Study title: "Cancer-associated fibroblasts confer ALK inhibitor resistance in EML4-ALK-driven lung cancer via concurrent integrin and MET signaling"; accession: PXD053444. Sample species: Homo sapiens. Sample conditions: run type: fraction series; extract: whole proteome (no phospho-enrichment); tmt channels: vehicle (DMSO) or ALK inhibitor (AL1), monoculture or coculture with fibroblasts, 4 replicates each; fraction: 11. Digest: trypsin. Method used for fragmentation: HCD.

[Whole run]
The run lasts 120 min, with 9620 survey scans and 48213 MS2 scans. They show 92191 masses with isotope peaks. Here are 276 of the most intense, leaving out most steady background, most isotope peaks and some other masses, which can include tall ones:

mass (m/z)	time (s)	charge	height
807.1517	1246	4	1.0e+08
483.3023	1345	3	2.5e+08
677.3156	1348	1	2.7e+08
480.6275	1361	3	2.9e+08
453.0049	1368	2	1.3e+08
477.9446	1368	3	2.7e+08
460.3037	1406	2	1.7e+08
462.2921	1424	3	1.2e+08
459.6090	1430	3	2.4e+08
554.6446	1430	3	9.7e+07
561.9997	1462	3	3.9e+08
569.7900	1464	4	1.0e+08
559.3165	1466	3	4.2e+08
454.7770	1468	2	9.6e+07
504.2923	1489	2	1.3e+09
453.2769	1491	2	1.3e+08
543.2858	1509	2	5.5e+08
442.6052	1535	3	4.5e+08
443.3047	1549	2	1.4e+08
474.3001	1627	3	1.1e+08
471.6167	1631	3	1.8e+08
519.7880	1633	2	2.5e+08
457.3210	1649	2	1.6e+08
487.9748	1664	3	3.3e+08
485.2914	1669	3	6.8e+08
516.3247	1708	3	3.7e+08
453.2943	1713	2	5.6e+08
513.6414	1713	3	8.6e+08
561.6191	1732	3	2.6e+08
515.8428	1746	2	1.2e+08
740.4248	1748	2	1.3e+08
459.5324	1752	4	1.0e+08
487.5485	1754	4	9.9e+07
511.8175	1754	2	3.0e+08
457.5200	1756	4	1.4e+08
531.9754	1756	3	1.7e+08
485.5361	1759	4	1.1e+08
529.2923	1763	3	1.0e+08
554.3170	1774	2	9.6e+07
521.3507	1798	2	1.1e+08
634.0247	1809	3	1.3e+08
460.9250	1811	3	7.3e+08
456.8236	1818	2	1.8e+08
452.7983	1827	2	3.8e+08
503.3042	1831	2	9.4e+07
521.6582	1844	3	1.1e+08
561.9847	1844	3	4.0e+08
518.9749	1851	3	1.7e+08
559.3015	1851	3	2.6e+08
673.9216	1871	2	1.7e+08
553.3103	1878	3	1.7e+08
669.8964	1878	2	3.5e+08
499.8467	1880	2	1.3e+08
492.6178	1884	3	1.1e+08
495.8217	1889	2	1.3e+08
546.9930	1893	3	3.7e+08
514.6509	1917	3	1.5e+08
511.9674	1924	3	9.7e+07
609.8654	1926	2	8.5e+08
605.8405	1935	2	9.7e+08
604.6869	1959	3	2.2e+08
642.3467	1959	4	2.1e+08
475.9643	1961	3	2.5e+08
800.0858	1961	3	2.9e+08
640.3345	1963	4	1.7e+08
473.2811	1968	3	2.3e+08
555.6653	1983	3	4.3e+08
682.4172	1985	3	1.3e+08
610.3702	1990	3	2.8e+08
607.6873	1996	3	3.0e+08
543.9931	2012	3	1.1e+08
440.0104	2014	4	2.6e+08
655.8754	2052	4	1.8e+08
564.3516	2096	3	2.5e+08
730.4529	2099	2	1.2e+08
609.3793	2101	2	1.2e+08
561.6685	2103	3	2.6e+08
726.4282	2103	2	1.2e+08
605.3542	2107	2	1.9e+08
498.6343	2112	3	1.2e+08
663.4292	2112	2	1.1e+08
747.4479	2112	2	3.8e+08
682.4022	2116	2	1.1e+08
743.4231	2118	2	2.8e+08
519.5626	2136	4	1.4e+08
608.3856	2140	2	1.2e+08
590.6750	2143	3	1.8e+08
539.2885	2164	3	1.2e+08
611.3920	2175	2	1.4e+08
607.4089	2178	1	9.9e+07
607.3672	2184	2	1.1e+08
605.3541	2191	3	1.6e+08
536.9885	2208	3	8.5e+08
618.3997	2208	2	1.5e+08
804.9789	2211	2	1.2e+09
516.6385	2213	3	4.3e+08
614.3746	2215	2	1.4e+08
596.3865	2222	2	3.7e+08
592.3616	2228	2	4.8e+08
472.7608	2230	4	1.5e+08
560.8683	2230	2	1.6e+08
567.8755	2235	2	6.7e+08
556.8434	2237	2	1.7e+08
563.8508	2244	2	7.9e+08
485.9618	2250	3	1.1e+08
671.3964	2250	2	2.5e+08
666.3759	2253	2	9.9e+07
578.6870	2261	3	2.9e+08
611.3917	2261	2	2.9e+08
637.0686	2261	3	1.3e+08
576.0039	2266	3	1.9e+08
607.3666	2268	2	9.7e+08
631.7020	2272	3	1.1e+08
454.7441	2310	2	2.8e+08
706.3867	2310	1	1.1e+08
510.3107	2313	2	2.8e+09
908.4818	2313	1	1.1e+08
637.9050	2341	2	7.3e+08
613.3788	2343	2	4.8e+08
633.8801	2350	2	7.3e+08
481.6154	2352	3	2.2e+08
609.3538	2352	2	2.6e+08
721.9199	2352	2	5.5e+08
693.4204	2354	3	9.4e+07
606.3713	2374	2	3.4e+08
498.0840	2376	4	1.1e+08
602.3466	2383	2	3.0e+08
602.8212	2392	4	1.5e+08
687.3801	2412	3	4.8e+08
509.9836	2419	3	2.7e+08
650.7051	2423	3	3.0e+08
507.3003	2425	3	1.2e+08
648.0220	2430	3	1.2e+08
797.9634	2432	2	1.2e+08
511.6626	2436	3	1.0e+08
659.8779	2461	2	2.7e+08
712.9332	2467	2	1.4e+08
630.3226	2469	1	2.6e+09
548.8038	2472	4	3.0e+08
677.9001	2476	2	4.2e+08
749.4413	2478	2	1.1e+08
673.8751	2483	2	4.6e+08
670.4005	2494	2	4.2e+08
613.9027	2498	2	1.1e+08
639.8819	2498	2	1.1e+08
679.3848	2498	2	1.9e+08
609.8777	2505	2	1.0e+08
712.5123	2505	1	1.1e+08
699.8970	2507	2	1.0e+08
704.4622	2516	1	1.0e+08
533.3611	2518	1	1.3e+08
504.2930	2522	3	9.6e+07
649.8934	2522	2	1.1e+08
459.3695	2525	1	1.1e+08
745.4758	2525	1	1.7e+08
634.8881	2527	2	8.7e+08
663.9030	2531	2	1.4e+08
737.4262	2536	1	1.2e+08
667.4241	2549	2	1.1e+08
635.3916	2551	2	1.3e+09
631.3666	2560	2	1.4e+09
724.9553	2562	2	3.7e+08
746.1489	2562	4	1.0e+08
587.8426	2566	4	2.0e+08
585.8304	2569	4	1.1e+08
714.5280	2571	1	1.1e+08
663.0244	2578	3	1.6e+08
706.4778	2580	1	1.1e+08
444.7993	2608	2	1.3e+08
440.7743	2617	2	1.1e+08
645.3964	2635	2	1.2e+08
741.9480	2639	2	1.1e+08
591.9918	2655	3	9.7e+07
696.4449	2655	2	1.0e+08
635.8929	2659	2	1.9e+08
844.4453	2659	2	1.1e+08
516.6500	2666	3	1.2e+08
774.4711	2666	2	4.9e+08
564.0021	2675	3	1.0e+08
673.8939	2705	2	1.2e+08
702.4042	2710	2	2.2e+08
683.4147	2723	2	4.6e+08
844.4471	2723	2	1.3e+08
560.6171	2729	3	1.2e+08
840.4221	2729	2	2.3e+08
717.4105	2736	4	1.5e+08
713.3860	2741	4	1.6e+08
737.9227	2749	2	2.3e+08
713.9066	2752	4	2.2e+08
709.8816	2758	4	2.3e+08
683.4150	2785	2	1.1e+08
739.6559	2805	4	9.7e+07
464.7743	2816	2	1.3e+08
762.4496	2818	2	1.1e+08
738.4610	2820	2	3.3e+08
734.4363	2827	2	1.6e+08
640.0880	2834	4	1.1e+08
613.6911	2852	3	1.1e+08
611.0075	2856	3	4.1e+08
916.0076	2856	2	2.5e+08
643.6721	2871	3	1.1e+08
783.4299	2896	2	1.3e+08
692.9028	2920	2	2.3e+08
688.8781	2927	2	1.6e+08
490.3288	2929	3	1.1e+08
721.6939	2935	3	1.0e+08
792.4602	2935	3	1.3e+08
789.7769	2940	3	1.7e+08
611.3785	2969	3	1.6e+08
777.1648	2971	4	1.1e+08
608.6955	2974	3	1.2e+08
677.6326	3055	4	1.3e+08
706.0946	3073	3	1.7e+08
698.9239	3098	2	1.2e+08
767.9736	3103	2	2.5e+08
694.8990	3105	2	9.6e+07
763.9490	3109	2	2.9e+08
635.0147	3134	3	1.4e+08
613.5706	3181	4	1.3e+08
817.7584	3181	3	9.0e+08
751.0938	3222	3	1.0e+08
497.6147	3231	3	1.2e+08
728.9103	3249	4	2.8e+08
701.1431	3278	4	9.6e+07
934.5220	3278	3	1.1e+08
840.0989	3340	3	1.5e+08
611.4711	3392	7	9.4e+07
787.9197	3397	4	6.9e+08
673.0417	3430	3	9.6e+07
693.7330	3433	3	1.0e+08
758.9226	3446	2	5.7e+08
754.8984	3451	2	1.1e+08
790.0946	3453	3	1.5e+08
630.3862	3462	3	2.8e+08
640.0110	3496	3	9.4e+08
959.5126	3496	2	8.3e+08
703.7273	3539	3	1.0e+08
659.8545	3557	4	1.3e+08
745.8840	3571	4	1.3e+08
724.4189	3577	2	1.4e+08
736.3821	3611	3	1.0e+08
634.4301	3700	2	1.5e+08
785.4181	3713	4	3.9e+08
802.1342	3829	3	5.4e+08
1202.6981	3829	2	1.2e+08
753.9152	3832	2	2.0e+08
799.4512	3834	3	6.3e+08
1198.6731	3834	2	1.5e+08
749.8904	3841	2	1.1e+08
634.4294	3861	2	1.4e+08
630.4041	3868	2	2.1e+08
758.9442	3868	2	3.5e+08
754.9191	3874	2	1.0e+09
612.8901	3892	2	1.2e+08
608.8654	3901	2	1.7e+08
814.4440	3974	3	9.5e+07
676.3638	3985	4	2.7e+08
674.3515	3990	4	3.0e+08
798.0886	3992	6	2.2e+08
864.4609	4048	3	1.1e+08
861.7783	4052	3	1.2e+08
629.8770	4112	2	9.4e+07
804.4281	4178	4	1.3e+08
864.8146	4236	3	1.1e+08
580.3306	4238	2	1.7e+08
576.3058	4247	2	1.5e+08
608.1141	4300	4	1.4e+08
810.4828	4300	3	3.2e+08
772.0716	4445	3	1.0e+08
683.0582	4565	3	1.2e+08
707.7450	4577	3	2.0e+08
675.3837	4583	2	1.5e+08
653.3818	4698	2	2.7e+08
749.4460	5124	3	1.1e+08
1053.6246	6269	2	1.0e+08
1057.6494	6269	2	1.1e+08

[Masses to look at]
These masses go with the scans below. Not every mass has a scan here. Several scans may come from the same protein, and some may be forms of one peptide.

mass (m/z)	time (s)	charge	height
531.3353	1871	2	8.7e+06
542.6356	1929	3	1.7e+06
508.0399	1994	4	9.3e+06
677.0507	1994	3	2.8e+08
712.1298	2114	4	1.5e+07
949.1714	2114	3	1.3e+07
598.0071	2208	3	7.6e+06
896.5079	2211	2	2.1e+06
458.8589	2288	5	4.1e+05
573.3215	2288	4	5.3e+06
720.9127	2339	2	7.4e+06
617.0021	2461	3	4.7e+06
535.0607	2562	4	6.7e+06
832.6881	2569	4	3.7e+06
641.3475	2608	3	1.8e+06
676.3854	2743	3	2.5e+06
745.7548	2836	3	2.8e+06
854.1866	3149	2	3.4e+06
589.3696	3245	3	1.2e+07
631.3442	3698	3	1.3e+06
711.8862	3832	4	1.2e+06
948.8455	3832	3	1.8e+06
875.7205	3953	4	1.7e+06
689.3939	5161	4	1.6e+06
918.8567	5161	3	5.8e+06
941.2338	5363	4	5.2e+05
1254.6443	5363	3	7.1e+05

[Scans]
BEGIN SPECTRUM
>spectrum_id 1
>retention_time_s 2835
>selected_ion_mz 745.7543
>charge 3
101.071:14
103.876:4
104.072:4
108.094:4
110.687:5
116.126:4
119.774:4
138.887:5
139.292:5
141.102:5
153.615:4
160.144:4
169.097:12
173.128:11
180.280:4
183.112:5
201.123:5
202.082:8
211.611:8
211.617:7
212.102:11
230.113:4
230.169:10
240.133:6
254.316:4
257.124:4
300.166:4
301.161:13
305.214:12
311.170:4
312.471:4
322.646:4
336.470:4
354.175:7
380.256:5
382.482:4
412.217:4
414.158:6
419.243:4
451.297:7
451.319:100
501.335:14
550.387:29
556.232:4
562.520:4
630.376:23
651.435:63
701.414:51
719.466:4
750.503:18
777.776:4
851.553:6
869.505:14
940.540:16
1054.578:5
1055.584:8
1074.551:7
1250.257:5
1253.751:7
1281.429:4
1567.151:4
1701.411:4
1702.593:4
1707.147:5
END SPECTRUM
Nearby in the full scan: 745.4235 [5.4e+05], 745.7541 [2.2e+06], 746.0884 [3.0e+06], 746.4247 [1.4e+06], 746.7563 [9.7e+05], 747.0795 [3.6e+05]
ID: (+304.21)-PVEAPAANSDQTVTVK(+304.21)
Conf.: 99%
Fragment assignments: 101.07 immonium Q | 141.10 int AP-CO | 169.10 int AP | 173.13 int TV-CO | 183.11 int TV-H2O | 201.12 int TV | 202.08 int NS | 212.10 int QT-H2O | 230.11 int QT | 240.13 int APA | 257.12 int AAN | 305.21 intact tag | 311.17 int APAA | 354.18 int PAAN | 451.32 y1 | 501.34 b2 | 550.39 y2 | 556.23 int PAANSD | 630.38 b3 | 651.44 y3 | 701.41 b4 | 750.50 y4 | 851.55 y5 | 869.51 b6 | 940.54 b7 | 1054.58 b8

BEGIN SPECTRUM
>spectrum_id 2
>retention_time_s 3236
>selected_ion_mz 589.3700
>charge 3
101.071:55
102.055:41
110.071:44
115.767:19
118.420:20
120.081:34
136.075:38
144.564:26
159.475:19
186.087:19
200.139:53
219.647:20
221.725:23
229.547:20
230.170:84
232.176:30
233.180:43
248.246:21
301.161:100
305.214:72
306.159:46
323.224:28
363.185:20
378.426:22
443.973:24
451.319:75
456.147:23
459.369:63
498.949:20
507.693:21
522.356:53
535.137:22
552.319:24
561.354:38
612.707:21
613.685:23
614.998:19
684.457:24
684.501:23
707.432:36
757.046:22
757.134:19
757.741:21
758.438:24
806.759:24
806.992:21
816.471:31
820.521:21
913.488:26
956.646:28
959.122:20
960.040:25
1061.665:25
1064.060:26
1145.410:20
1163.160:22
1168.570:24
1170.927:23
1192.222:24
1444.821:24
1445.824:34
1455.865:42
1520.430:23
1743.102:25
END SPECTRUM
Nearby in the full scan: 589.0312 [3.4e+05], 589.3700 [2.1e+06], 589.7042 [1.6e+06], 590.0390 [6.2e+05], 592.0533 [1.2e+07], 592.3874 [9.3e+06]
ID: (+304.21)-MLRQIIGQAK(+304.21)
Conf.: 90%
Fragment assignments: 101.07 immonium Q | 305.21 intact tag | 451.32 y1 | 522.36 y2 | 707.43 y4 | 816.47 b4-NH3 | 820.52 y5 | 1061.67 y7

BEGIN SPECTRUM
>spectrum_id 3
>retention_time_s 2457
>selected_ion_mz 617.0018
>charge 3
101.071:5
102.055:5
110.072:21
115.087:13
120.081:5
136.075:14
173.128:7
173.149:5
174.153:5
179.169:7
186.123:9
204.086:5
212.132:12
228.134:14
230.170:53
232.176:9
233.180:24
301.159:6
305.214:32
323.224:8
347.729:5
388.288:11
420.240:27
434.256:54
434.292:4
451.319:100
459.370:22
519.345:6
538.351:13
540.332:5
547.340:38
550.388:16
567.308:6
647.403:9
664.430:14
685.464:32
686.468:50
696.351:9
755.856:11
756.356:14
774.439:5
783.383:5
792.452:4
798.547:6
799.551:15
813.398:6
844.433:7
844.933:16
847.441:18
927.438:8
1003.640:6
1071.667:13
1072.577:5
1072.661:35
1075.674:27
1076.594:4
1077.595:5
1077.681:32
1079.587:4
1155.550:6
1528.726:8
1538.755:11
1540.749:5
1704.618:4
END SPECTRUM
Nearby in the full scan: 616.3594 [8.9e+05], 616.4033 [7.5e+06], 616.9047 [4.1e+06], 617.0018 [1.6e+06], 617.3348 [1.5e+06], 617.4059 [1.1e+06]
ID: (+304.21)-DFESSGLDRSK(+304.21)
Conf.: 99%
Fragment assignments: 102.06 immonium E | 120.08 immonium F | 305.21 intact tag | 347.73 y3++ | 420.24 b1 | 434.29 y1-NH3 | 451.32 y1 | 538.35 y2 | 567.31 b2 | 696.35 b3 | 783.38 b4 | 792.45 y4-NH3 | 927.44 b6 | 1155.55 b8

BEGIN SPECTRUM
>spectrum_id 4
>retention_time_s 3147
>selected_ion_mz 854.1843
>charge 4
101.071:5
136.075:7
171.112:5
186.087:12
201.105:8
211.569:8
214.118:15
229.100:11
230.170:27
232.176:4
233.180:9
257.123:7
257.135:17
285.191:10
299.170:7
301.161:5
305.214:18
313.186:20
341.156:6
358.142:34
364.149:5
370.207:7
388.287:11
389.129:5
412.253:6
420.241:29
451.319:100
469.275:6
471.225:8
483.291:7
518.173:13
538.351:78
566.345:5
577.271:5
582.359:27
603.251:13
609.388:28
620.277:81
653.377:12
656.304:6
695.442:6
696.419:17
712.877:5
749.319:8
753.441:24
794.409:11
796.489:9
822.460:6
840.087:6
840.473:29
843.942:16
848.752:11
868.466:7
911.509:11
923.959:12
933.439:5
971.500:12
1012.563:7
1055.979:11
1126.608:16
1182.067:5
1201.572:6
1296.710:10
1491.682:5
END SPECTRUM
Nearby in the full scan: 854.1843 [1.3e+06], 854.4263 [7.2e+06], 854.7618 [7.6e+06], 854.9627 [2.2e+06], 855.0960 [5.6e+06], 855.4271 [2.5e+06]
ID: (+304.21)-K(+304.21)QEDGEEYVC(+57.02)PMELGQASGSASK(+304.21) as its M+1 isotope
Conf.: 98%
Fragment assignments: 101.07 immonium Q | 136.08 immonium Y | 257.12 int GQA | 299.17 int LGQ | 305.21 intact tag | 358.14 int PME | 370.21 int LGQA | 389.13 int C(+57.02)PM | 451.32 y1 | 471.23 int PMEL | 518.17 int C(+57.02)PME | 538.35 y2 | 609.39 y3 | 656.30 int PMELGQ | 696.42 y4 | 712.88 b7++ | 753.44 y5 | 794.41 b8++ | 822.46 y6-H2O | 840.47 y6 | 843.94 b9++ | 911.51 y7 | 923.96 b10++

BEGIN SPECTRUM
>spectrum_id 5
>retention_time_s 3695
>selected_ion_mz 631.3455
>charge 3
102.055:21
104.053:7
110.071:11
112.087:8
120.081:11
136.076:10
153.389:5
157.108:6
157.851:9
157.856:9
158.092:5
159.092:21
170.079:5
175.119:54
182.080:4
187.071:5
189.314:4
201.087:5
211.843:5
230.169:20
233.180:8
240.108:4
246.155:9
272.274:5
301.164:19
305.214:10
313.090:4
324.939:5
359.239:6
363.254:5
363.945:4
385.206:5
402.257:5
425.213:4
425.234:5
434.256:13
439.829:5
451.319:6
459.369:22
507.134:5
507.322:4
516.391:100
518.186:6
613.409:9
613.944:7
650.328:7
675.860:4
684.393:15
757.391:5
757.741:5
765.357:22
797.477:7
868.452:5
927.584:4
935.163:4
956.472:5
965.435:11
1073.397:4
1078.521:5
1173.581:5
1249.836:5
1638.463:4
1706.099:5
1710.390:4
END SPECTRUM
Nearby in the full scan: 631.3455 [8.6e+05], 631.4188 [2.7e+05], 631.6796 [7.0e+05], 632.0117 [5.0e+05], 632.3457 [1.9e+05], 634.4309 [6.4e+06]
ID: (+304.21)-ESEDAELLWRLAR
Conf.: 99%
Fragment assignments: 102.06 immonium E | 112.09 immonium R-NH3 | 157.11 y1-H2O | 158.09 y1-NH3 | 159.09 immonium W | 175.12 y1 | 246.16 y2 | 305.21 intact tag | 359.24 y3 | 434.26 b1 | 650.33 b3 | 684.39 y5-NH3 | 765.36 b4 | 797.48 y6-NH3 | 927.58 y7 | 965.44 b6 | 1078.52 b7

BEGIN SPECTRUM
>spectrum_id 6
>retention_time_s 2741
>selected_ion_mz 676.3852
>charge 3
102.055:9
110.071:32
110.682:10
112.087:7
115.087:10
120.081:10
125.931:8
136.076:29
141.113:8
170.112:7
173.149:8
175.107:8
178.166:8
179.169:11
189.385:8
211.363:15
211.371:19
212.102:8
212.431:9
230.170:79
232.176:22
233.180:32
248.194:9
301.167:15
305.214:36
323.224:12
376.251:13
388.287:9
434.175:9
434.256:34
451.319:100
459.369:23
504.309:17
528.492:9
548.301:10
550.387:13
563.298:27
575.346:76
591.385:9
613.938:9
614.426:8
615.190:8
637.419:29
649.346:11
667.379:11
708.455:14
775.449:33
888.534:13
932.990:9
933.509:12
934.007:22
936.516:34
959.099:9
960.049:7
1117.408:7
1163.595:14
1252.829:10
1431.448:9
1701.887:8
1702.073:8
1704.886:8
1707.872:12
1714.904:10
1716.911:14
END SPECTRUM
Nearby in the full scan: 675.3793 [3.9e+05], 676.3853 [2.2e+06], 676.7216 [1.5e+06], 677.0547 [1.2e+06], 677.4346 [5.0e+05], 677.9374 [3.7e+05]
ID: (+304.21)-EEIVIC(+57.02)DRASVK(+304.21)
Conf.: 99%
Fragment assignments: 102.06 immonium E | 112.09 immonium R-NH3 | 305.21 intact tag | 434.26 b1 | 451.32 y1 | 550.39 y2 | 563.30 b2 | 637.42 y3 | 667.38 y9-H2O++ | 708.46 y4 | 775.45 b4 | 888.53 b5 | 1163.60 b7

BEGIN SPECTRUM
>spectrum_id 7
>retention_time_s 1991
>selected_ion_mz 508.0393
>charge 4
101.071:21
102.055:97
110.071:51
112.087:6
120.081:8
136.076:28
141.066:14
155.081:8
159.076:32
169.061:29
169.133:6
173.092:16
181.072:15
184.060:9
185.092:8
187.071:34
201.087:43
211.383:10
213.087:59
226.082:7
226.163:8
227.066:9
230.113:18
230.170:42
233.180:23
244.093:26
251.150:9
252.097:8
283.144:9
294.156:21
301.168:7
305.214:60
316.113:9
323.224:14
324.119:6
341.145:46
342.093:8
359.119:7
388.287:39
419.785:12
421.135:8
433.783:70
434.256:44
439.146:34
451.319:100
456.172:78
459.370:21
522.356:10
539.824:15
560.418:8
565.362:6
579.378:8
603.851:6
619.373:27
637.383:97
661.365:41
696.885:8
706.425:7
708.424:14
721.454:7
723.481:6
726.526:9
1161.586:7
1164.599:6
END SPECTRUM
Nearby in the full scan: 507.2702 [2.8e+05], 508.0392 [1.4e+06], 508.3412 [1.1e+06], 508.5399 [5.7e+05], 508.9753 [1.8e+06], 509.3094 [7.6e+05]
ID: (+304.21)-EK(+304.21)PDQDAEGK(+304.21)
Conf.: 99%
Fragment assignments: 101.07 immonium Q | 102.06 immonium E | 226.16 y1++ | 305.21 intact tag | 316.11 int DAE | 341.15 int PDQ | 359.12 int DQD | 433.78 b2++ | 434.26 b1 | 451.32 y1 | 456.17 int PDQD | 539.82 b4++ | 603.85 b5++ | 619.37 y3-H2O | 637.38 y3 | 661.37 b6++ | 696.89 b7++ | 708.42 y4

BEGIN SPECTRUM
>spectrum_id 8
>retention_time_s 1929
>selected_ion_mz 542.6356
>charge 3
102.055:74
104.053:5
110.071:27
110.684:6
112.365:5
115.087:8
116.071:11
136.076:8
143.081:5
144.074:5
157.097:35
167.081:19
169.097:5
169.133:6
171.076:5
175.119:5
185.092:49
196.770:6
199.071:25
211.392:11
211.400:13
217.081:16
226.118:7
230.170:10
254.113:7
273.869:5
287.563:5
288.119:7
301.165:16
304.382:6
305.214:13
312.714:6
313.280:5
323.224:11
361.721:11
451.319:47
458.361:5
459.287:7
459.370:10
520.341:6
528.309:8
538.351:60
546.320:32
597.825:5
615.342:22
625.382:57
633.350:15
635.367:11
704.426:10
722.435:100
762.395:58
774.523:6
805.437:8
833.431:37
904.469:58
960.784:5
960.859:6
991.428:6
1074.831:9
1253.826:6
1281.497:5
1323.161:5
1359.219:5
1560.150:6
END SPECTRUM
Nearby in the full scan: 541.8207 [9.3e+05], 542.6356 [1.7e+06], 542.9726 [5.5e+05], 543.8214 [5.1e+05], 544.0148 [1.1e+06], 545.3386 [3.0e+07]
ID: (+304.21)-PGSSEAAPSSK(+304.21)
Conf.: 99%
Fragment assignments: 102.06 immonium E | 115.09 int AA-CO | 143.08 int AA | 157.10 int PS-CO | 167.08 int PS-H2O | 169.10 int AP | 185.09 int PS | 199.07 int SE-H2O | 217.08 int SE | 288.12 int SEA | 305.21 intact tag | 361.72 y4++ | 451.32 y1 | 459.29 b2 | 520.34 y2-H2O | 528.31 b3-H2O | 538.35 y2 | 546.32 b3 | 615.34 b4-H2O | 625.38 y3 | 633.35 b4 | 704.43 y4-H2O | 722.44 y4 | 762.40 b5 | 805.44 a6 | 833.43 b6 | 904.47 b7

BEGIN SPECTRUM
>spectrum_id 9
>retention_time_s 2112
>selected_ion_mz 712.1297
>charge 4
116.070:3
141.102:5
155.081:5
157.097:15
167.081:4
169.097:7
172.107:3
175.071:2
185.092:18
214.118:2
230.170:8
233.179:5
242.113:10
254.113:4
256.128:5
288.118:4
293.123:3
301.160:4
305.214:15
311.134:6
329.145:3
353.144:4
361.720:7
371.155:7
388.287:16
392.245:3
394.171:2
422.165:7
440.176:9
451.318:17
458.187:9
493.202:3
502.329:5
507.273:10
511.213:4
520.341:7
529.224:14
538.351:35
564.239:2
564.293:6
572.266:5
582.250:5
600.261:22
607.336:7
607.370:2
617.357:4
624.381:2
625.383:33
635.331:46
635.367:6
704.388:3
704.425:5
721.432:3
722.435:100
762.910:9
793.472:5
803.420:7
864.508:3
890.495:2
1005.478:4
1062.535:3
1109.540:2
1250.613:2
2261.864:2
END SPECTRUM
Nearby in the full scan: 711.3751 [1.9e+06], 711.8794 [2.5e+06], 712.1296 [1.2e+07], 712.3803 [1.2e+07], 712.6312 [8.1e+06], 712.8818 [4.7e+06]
Against scan 8, this peptide measures about 1219.60 Da heavier. Shared peaks include that scan's y1, y2, y3, y4 and y4++.
ID: (+304.21)-SDGAPASDSK(+304.21)PGSSEAAPSSK(+304.21)
Conf.: 99%
Fragment assignments: 141.10 int AP-CO | 155.08 int PG | 157.10 int PS-CO | 167.08 int PS-H2O | 169.10 int AP | 175.07 int SS | 185.09 int PS | 242.11 int PGS | 256.13 int PAS | 288.12 int SEA | 305.21 intact tag | 329.15 int PGSS | 361.72 y4++ | 371.16 int PASD | 392.25 b1 | 451.32 y1 | 458.19 int PASDS | 507.27 b2 | 520.34 y2-H2O | 529.22 int PGSSEA | 538.35 y2 | 564.29 b3 | 607.34 a4 | 607.37 y3-H2O | 617.36 int DSK(+304.21)-H2O | 625.38 y3 | 635.33 b4 | 635.37 int DSK(+304.21) | 704.43 y4-H2O | 722.44 y4 | 762.91 b10++ | 793.47 y5 | 803.42 b6 | 864.51 y6 | 1005.48 b8 | 1062.54 b17++

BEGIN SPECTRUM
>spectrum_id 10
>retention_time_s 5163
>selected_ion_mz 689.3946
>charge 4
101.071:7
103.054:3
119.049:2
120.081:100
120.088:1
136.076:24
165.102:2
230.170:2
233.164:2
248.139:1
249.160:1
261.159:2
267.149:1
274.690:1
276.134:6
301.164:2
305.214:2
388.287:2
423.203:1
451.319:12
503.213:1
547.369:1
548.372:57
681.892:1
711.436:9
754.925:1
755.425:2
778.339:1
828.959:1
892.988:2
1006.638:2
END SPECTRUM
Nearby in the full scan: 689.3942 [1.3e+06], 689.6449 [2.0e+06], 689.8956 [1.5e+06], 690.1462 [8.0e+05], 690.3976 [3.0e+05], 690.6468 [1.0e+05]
ID: (+304.21)-VRYGLIPEEFFQFLYPK(+304.21)
Conf.: 90%
Fragment assignments: 101.07 immonium Q | 120.08 immonium F | 136.08 immonium Y | 233.16 int FL-CO | 248.14 int FQ-CO | 261.16 int FL | 274.69 y2++ | 276.13 int FQ | 305.21 intact tag | 423.20 int FFQ | 451.32 y1 | 503.21 int PEEF | 548.37 y2 | 711.44 y3 | 754.93 b10++ | 755.43 b10++ 13C | 778.34 int PEEFFQ | 1006.64 b6

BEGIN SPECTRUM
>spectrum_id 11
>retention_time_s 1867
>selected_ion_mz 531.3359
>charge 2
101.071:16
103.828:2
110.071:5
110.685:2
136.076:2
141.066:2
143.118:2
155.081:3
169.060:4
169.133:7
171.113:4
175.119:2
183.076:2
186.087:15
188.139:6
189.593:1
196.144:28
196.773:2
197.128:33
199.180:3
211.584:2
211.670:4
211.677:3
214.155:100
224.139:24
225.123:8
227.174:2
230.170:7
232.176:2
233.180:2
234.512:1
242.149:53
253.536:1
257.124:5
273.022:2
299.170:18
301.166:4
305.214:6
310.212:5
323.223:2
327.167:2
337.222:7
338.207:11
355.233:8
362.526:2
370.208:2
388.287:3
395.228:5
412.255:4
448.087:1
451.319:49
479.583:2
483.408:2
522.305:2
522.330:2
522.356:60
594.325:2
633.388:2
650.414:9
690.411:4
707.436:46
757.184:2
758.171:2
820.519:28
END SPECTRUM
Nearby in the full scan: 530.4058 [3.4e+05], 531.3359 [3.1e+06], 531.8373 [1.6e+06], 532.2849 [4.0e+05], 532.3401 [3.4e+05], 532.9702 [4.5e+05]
Compared with scan 2, the neutral mass is about 704.43 Da lighter. Recurring here: that scan's y1, y2, y4 and y5.
ID: QIIGQAK(+304.21)
Conf.: 99%
Fragment assignments: 101.07 a1 | 143.12 int IG-CO | 171.11 int IG | 186.09 int GQ | 199.18 int II-CO | 214.16 a2 | 224.14 b2-H2O | 225.12 b2-NH3 | 227.17 int II | 242.15 b2 | 257.12 int GQA | 299.17 int IGQ | 305.21 intact tag | 337.22 b3-H2O | 338.21 b3-NH3 | 355.23 b3 | 370.21 int IGQA | 395.23 b4-NH3 | 412.26 b4 | 451.32 y1 | 522.31 b5-H2O | 522.33 prec-H2O++ | 522.36 y2 | 594.33 b6-NH3 | 633.39 y3-NH3 | 650.41 y3 | 690.41 y4-NH3 | 707.44 y4 | 820.52 y5

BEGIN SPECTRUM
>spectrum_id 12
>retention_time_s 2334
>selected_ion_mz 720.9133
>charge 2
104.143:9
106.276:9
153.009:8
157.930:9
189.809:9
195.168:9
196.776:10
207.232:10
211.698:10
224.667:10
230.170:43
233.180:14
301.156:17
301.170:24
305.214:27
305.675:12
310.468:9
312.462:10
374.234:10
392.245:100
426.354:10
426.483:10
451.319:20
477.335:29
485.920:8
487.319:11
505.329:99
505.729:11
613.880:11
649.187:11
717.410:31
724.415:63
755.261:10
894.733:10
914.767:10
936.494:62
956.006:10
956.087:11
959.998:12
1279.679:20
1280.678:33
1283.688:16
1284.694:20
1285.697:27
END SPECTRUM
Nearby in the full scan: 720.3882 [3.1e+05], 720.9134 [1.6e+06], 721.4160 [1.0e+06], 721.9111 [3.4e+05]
ID: (+304.21)-SIPDGSEK(+304.21)
Conf.: 85%
Also possible: other, 15%
Fragment assignments: 305.21 intact tag | 392.25 b1 | 451.32 y1 | 477.34 a2 | 487.32 b2-H2O | 505.33 b2 | 717.41 b4 | 724.42 y4 | 936.49 y6

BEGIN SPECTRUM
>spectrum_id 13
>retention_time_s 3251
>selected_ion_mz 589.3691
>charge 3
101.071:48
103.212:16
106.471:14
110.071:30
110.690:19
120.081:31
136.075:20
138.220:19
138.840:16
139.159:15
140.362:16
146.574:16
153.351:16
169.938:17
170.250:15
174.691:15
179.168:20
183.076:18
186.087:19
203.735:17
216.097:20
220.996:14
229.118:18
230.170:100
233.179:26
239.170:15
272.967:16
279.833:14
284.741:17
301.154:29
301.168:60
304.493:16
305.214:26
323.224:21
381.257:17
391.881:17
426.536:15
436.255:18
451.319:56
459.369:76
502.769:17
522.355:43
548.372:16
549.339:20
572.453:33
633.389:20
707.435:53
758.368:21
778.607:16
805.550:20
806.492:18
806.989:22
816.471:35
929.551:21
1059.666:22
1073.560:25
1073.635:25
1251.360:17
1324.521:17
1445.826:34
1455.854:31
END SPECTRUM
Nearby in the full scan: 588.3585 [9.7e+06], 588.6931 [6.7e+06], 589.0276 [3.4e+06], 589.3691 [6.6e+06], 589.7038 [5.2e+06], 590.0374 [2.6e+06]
The same precursor as scan 2 and at about the same time. Recurring here: scan 2's y1, y2 and y4.
ID: (+304.21)-MLRQIIGQAK(+304.21)
Conf.: 98%
Fragment assignments: 101.07 immonium Q | 305.21 intact tag | 436.26 b1 | 451.32 y1 | 522.36 y2 | 549.34 b2 | 633.39 y3-NH3 | 707.44 y4 | 816.47 b4-NH3 | 929.55 b5-NH3 | 1059.67 b6

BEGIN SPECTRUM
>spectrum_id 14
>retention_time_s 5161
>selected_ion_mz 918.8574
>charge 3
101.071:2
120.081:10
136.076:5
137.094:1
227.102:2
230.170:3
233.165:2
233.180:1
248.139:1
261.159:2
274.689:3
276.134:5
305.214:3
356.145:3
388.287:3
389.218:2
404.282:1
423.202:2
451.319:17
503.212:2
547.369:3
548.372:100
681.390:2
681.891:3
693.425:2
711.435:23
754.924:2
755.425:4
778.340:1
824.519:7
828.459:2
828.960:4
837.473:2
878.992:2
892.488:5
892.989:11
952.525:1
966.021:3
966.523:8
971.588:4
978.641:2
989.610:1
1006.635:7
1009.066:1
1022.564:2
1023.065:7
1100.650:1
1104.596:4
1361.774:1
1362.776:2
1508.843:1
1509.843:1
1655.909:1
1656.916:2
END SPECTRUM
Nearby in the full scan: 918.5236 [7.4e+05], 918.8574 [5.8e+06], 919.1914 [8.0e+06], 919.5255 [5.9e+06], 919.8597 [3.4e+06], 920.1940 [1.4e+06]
The same neutral mass as scan 10, in a different charge state and at about the same time. The peaks in common include scan 10's b6, b10++, y1, y2, y2++ and y3.
ID: (+304.21)-VRYGLIPEEFFQFLYPK(+304.21)
Conf.: 99%
Fragment assignments: 101.07 immonium Q | 120.08 immonium F | 136.08 immonium Y | 227.10 int PE | 233.17 int FL-CO | 248.14 int FQ-CO | 261.16 int FL | 274.69 y2++ | 276.13 int FQ | 305.21 intact tag | 356.15 int PEE | 389.22 int QFL | 404.28 b1 | 423.20 int FFQ | 451.32 y1 | 503.21 int PEEF | 548.37 y2 | 681.39 b9++ | 681.89 b9++ 13C | 693.43 y3-H2O | 711.44 y3 | 754.92 b10++ | 755.43 b10++ 13C | 778.34 int PEEFFQ | 824.52 y4 | 828.46 b11++ | 828.96 b11++ 13C | 892.49 b12++ | 966.02 b13++ | 971.59 y5 | 978.64 a6 | 989.61 b6-NH3 | 1006.64 b6 | 1022.56 b14++ | 1361.77 b9 | 1362.78 b9 13C | 1508.84 b10 | 1509.84 b10 13C | 1655.91 b11 | 1656.92 b11 13C

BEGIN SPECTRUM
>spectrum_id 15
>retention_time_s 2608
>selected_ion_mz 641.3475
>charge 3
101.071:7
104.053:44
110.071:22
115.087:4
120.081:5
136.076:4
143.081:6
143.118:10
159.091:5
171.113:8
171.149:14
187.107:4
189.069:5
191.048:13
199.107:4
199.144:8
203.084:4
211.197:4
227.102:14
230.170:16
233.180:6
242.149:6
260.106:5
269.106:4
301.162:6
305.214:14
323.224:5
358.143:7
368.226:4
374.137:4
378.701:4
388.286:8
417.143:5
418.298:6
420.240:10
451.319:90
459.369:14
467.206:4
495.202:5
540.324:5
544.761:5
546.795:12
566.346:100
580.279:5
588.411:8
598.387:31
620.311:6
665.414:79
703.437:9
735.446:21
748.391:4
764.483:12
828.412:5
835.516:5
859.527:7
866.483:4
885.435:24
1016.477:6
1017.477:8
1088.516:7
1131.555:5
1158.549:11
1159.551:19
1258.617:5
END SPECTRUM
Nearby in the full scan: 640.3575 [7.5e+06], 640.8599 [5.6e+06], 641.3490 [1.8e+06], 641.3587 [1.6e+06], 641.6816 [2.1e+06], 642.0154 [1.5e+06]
ID: RAAQLC(+57.02)GAGMAAVVDK(+304.21)
Conf.: 99%
Fragment assignments: 101.07 immonium Q | 104.05 immonium M | 115.09 int AA-CO | 143.08 int AA | 143.12 int AV-CO | 171.11 int AV | 171.15 int VV-CO | 189.07 int GM | 199.14 int VV | 203.08 int MA | 242.15 int QL | 260.11 int AGM | 305.21 intact tag | 451.32 y1 | 540.32 b5 | 566.35 y2 | 620.31 b13-H2O++ | 665.41 y3 | 764.48 y4 | 828.41 b8 | 835.52 y5 | 885.44 b9 | 1016.48 b10 | 1017.48 b10 13C | 1158.55 b12

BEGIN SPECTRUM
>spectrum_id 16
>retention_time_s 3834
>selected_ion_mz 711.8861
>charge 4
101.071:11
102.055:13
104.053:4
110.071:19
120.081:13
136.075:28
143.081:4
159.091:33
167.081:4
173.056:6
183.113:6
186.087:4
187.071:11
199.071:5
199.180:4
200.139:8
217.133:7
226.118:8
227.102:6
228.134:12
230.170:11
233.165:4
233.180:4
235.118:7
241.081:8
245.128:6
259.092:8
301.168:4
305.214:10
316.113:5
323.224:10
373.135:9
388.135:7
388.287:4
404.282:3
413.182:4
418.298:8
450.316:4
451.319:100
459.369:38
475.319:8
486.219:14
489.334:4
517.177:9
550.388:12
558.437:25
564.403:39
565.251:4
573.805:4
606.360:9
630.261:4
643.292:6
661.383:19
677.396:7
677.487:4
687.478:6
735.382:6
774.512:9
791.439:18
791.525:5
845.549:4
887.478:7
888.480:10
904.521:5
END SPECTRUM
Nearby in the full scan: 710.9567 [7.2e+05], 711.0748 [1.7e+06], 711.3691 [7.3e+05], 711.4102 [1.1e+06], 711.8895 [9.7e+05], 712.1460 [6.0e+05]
ID: (+304.21)-LDDSYSEAVRQNEELNLLK(+304.21)
Conf.: 90%
Fragment assignments: 101.07 immonium Q | 102.06 immonium E | 136.08 immonium Y | 305.21 intact tag | 373.14 int NEE | 418.30 b1 | 451.32 y1 | 486.22 int NEEL | 564.40 y2 | 677.49 y3 | 735.38 b4 | 791.53 y4

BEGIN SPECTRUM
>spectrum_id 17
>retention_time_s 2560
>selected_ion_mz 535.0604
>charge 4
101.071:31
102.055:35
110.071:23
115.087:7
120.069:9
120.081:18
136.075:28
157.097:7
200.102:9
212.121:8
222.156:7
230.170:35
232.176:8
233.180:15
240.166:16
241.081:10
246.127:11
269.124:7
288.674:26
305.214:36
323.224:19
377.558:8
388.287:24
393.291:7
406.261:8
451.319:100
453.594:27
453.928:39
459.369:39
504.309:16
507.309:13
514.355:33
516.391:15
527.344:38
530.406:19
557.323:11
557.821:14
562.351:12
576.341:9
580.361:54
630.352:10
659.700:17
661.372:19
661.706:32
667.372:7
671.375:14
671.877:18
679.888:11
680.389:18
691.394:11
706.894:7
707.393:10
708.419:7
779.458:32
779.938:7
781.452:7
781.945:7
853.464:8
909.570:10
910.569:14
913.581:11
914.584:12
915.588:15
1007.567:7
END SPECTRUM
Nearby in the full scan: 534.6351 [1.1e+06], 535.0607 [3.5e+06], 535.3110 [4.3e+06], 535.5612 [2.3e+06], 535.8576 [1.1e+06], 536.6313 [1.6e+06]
ID: (+304.21)-RDALVRDLDAQEK(+304.21)
Conf.: 99%
Fragment assignments: 101.07 immonium Q | 102.06 immonium E | 288.67 b2++ | 305.21 intact tag | 377.56 b7+++ | 451.32 y1 | 453.59 b9+++ | 453.93 b9+++ 13C | 557.32 b7-NH3++ | 557.82 b7-NH3++ 13C | 562.35 y2-H2O | 576.34 b2 | 580.36 y2 | 630.35 b3-NH3 | 671.38 b9-NH3++ | 671.88 b9-NH3++ 13C | 679.89 b9++ | 680.39 b9++ 13C | 691.39 y3-NH3 | 706.89 b10-NH3++ | 707.39 b10-NH3++ 13C | 708.42 y3 | 779.46 y4 | 781.45 y11++ | 1007.57 y6

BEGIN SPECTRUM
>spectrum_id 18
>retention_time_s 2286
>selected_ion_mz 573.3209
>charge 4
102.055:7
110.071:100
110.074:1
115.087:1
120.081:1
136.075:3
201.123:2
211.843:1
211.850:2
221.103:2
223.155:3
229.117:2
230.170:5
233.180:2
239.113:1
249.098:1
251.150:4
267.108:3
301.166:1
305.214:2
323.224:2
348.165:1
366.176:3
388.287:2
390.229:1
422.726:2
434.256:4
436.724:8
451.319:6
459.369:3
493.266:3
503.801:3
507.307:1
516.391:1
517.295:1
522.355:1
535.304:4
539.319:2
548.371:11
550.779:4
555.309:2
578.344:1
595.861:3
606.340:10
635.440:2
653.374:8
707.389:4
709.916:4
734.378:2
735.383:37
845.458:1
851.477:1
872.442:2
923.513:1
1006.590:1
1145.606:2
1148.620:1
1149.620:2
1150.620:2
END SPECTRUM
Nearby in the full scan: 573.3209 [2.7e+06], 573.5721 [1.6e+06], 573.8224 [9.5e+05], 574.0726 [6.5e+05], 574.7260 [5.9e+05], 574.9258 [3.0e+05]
ID: (+304.21)-ETAEHLDLAGASSRPK(+304.21)
Conf.: 99%
Fragment assignments: 102.06 immonium E | 110.07 immonium H | 201.12 int LD-CO | 223.16 int HL-CO | 229.12 int LD | 239.11 int EH-CO | 249.10 int EH-H2O | 251.15 int HL | 267.11 int EH | 305.21 intact tag | 366.18 int HLD | 434.26 b1 | 436.72 b5++ | 451.32 y1 | 493.27 b6++ | 503.80 y7++ | 507.31 a2 | 517.30 b2-H2O | 535.30 b2 | 539.32 y8++ | 548.37 y2 | 550.78 b7++ | 578.34 a3 | 595.86 y9++ | 606.34 b3 | 653.37 y10++ | 707.39 a4 | 709.92 y11++ | 735.38 b4 | 872.44 b5 | 1006.59 y7

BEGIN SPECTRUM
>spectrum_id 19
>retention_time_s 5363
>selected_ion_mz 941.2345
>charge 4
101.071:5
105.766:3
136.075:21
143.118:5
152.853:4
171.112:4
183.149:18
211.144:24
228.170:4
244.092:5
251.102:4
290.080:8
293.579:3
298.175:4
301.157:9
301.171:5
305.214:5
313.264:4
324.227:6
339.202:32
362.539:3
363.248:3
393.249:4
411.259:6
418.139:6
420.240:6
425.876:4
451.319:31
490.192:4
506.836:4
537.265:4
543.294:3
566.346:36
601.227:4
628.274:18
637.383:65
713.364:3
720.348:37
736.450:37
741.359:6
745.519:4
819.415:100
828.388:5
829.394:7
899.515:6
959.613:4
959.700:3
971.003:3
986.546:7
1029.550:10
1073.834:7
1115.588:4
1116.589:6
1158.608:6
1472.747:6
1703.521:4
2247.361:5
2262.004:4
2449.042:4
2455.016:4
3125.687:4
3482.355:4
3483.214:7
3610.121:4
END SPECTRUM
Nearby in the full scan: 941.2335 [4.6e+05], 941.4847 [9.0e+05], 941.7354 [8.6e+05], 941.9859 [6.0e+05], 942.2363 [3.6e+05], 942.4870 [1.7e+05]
ID: (+304.21)-DANDVPIQC(+57.02)EISPLISYAGEGLESYVADK(+304.21)
Conf.: 90%
Fragment assignments: 101.07 immonium Q | 136.08 immonium Y | 143.12 int GL-CO | 171.11 int GL | 183.15 int PI-CO | 211.14 int PI | 244.09 int GEG | 251.10 int SY | 290.08 int C(+57.02)E | 298.18 int ISP | 305.21 intact tag | 324.23 int PLI | 339.20 int PIQ | 411.26 int ISPL | 418.14 int QC(+57.02)E | 420.24 b1 | 451.32 y1 | 490.19 int C(+57.02)EIS | 566.35 y2 | 628.27 int PIQC(+57.02)E | 637.38 y3 | 720.35 b4 | 736.45 y4 | 741.36 int PIQC(+57.02)EI | 819.42 b5 | 899.52 y5 | 986.55 y6 | 1029.55 b7 | 1115.59 y7 | 1116.59 y7 13C | 1158.61 y19++

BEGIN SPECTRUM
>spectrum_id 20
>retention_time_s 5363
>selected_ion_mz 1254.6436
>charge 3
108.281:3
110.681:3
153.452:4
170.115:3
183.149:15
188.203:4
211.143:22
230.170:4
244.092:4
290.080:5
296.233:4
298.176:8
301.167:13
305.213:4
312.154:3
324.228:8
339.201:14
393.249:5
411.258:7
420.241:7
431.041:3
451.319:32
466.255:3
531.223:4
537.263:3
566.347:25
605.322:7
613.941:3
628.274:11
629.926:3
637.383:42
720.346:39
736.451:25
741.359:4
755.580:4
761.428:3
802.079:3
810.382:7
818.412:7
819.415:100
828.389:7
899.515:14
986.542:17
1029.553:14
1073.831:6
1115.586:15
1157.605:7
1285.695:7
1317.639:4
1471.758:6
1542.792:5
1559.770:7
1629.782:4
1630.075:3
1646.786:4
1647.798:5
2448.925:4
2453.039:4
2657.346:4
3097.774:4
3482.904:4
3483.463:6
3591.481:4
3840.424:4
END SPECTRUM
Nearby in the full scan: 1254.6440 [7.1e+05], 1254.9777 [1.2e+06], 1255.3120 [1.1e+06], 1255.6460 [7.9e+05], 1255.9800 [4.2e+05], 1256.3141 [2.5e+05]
The same neutral mass as scan 19, in a different charge state and at about the same time. Shared peaks include scan 19's b7, y1, y2, y3, y4, y5, y6 and y7.
ID: (+304.21)-DANDVPIQC(+57.02)EISPLISYAGEGLESYVADK(+304.21)
Conf.: 99%
Fragment assignments: 183.15 int PI-CO | 211.14 int PI | 244.09 int GEG | 290.08 int C(+57.02)E | 298.18 int ISP | 305.21 intact tag | 312.15 int DVP | 324.23 int PLI | 339.20 int PIQ | 411.26 int ISPL | 420.24 b1 | 451.32 y1 | 531.22 int IQC(+57.02)E | 566.35 y2 | 605.32 b3 | 628.27 int PIQC(+57.02)E | 637.38 y3 | 720.35 b4 | 736.45 y4 | 741.36 int PIQC(+57.02)EI | 819.42 b5 | 899.52 y5 | 986.54 y6 | 1029.55 b7 | 1115.59 y7 | 1157.61 b8 | 1285.70 y9 | 1317.64 b9 | 1471.76 y11 | 1542.79 y12 | 1559.77 b11 | 1629.78 b12-NH3 | 1646.79 b12 | 1647.80 b12 13C

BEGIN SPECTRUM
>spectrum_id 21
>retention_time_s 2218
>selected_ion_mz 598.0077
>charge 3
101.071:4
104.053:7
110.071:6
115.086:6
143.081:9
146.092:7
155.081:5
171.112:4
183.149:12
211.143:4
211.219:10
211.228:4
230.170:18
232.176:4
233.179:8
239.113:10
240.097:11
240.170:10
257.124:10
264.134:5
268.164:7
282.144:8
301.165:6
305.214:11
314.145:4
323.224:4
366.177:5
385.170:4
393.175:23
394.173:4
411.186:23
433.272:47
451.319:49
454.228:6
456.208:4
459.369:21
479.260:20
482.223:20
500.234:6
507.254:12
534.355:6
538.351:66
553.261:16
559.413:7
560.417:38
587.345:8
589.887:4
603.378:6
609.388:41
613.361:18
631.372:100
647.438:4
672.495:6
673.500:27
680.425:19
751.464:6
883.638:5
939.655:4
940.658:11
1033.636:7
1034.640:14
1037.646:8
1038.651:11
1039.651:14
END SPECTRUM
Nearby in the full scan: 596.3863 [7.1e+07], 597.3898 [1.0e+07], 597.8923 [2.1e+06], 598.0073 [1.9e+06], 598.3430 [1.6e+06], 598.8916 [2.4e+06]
ID: (+304.21)-QPTPPSEAAASK(+304.21)
Conf.: 99%
Fragment assignments: 101.07 immonium Q | 115.09 int AA-CO | 143.08 int AA | 264.13 int PPS-H2O | 282.14 int PPS | 305.21 intact tag | 385.17 int PSEA | 411.19 int PPSE | 433.27 b1 | 451.32 y1 | 456.21 int PSEAA | 482.22 int PPSEA | 538.35 y2 | 553.26 int PPSEAA | 603.38 a3 | 609.39 y3 | 613.36 b3-H2O | 631.37 b3 | 680.43 y4 | 751.46 y5

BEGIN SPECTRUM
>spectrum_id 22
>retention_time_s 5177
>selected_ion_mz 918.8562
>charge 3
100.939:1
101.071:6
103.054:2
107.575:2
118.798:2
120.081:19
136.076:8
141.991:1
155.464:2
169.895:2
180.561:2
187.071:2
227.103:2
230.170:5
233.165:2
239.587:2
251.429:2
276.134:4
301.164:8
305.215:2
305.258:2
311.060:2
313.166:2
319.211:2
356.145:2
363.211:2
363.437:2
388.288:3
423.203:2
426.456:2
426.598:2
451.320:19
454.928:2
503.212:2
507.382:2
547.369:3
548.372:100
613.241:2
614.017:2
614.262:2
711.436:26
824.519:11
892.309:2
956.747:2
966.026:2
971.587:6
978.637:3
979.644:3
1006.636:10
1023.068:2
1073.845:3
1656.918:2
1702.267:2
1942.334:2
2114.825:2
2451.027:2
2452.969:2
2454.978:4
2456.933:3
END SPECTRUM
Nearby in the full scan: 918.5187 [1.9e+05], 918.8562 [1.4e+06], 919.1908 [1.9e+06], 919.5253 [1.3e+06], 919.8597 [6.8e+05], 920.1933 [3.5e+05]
The same neutral mass as scan 10, in a different charge state and at about the same time. Shared peaks include scan 10's b6, y1, y2 and y3.
ID: (+304.21)-VRYGLIPEEFFQFLYPK(+304.21)
Conf.: 90%
Fragment assignments: 101.07 immonium Q | 120.08 immonium F | 136.08 immonium Y | 227.10 int PE | 276.13 int FQ | 305.22 intact tag | 356.15 int PEE | 423.20 int FFQ | 451.32 y1 | 503.21 int PEEF | 548.37 y2 | 711.44 y3 | 824.52 y4 | 966.03 b13++ | 971.59 y5 | 978.64 a6 | 979.64 a6 13C | 1006.64 b6

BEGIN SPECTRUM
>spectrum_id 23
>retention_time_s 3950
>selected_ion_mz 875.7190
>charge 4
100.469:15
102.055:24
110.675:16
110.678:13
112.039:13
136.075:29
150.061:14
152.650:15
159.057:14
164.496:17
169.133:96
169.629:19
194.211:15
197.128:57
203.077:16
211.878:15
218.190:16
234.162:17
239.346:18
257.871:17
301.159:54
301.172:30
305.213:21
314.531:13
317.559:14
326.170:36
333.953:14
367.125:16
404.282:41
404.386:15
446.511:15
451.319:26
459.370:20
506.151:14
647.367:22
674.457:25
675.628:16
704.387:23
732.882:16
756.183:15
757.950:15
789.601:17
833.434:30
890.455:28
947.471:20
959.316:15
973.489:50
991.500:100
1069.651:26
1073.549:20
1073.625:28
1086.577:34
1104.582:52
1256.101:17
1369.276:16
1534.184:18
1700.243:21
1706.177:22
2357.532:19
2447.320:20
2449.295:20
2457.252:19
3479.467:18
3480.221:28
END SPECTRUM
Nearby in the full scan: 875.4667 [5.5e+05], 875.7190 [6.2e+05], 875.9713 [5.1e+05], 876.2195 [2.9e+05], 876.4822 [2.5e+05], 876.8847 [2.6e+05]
ID: (+304.21)-VENGEGTIPVESSDIVPTWDGIRLGERLR as its M+1 isotope
Conf.: 90%
Fragment assignments: 102.06 immonium E | 305.21 intact tag | 326.17 int PVE | 404.28 b1 | 647.37 b3 | 704.39 b4 | 833.43 b5 | 890.46 b6 | 973.49 b7-H2O | 991.50 b7 | 1069.65 y9 | 1086.58 b8-H2O | 1104.58 b8

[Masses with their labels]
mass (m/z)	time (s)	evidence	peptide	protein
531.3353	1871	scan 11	QIIGQAK(+304.21)	NDUFA4
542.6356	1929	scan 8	(+304.21)-PGSSEAAPSSK(+304.21)	BASP1
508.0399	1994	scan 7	(+304.21)-EK(+304.21)PDQDAEGK(+304.21)	BASP1
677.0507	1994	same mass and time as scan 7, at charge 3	(+304.21)-EK(+304.21)PDQDAEGK(+304.21)	BASP1
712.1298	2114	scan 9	(+304.21)-SDGAPASDSK(+304.21)PGSSEAAPSSK(+304.21)	BASP1
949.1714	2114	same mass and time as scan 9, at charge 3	(+304.21)-SDGAPASDSK(+304.21)PGSSEAAPSSK(+304.21)	BASP1
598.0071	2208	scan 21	(+304.21)-QPTPPSEAAASK(+304.21)	KTN1
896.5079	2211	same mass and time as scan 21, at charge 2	(+304.21)-QPTPPSEAAASK(+304.21)	KTN1
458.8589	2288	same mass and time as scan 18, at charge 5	(+304.21)-ETAEHLDLAGASSRPK(+304.21)	PPFIBP1
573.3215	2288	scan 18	(+304.21)-ETAEHLDLAGASSRPK(+304.21)	PPFIBP1
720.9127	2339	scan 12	(+304.21)-SIPDGSEK(+304.21)	HK1
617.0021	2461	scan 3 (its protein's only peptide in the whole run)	(+304.21)-DFESSGLDRSK(+304.21)	TBCC (rests on one peptide)
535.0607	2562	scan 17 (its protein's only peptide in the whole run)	(+304.21)-RDALVRDLDAQEK(+304.21)	EHBP1 (rests on one peptide)
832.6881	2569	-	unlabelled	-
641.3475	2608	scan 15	RAAQLC(+57.02)GAGMAAVVDK(+304.21)	HK1
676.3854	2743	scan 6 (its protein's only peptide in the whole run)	(+304.21)-EEIVIC(+57.02)DRASVK(+304.21)	UBQLN4 (rests on one peptide)
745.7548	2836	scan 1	(+304.21)-PVEAPAANSDQTVTVK(+304.21)	BASP1
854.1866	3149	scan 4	(+304.21)-K(+304.21)QEDGEEYVC(+57.02)PMELGQASGSASK(+304.21) as its M+1 isotope	PPFIBP1
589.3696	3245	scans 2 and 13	(+304.21)-MLRQIIGQAK(+304.21)	NDUFA4
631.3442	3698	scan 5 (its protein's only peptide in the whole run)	(+304.21)-ESEDAELLWRLAR	RMDN1 (rests on one peptide)
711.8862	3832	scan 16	(+304.21)-LDDSYSEAVRQNEELNLLK(+304.21)	KTN1
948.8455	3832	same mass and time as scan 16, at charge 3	(+304.21)-LDDSYSEAVRQNEELNLLK(+304.21)	KTN1
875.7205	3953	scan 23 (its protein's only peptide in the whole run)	(+304.21)-VENGEGTIPVESSDIVPTWDGIRLGERLR as its M+1 isotope	ADAR (rests on one peptide)
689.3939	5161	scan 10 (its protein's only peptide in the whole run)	(+304.21)-VRYGLIPEEFFQFLYPK(+304.21)	ATP5PB (rests on one peptide)
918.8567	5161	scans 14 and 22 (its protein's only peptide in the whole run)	(+304.21)-VRYGLIPEEFFQFLYPK(+304.21)	ATP5PB (rests on one peptide)
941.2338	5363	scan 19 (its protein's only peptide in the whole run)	(+304.21)-DANDVPIQC(+57.02)EISPLISYAGEGLESYVADK(+304.21)	UAP1 (rests on one peptide)
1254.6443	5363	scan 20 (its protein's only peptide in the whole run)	(+304.21)-DANDVPIQC(+57.02)EISPLISYAGEGLESYVADK(+304.21)	UAP1 (rests on one peptide)

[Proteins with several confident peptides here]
- Scans 1, 7, 8 and 9: 4 peptides of Brain acid soluble protein 1 (BASP1, P80723). These scans cover residues 56-65, 164-184 and 211-226 of its 227 residues.
- Scans 2, 11 and 13: 2 peptides of Cytochrome c oxidase subunit NDUFA4 (NDUFA4, O00483). These scans cover residues 1-10 of its 81 residues.
- Scans 4 and 18: 2 peptides of Liprin-beta-1 (PPFIBP1, Q86W92). These scans cover residues 550-565 and 917-939 of its 1011 residues.
- Scans 12 and 15: 2 peptides of Hexokinase-1 (HK1, P19367). These scans cover residues 70-77 and 829-844 of its 917 residues.
- Scans 16 and 21: 2 peptides of Kinectin (KTN1, Q86UP2). These scans cover residues 151-162 and 1241-1259 of its 1357 residues.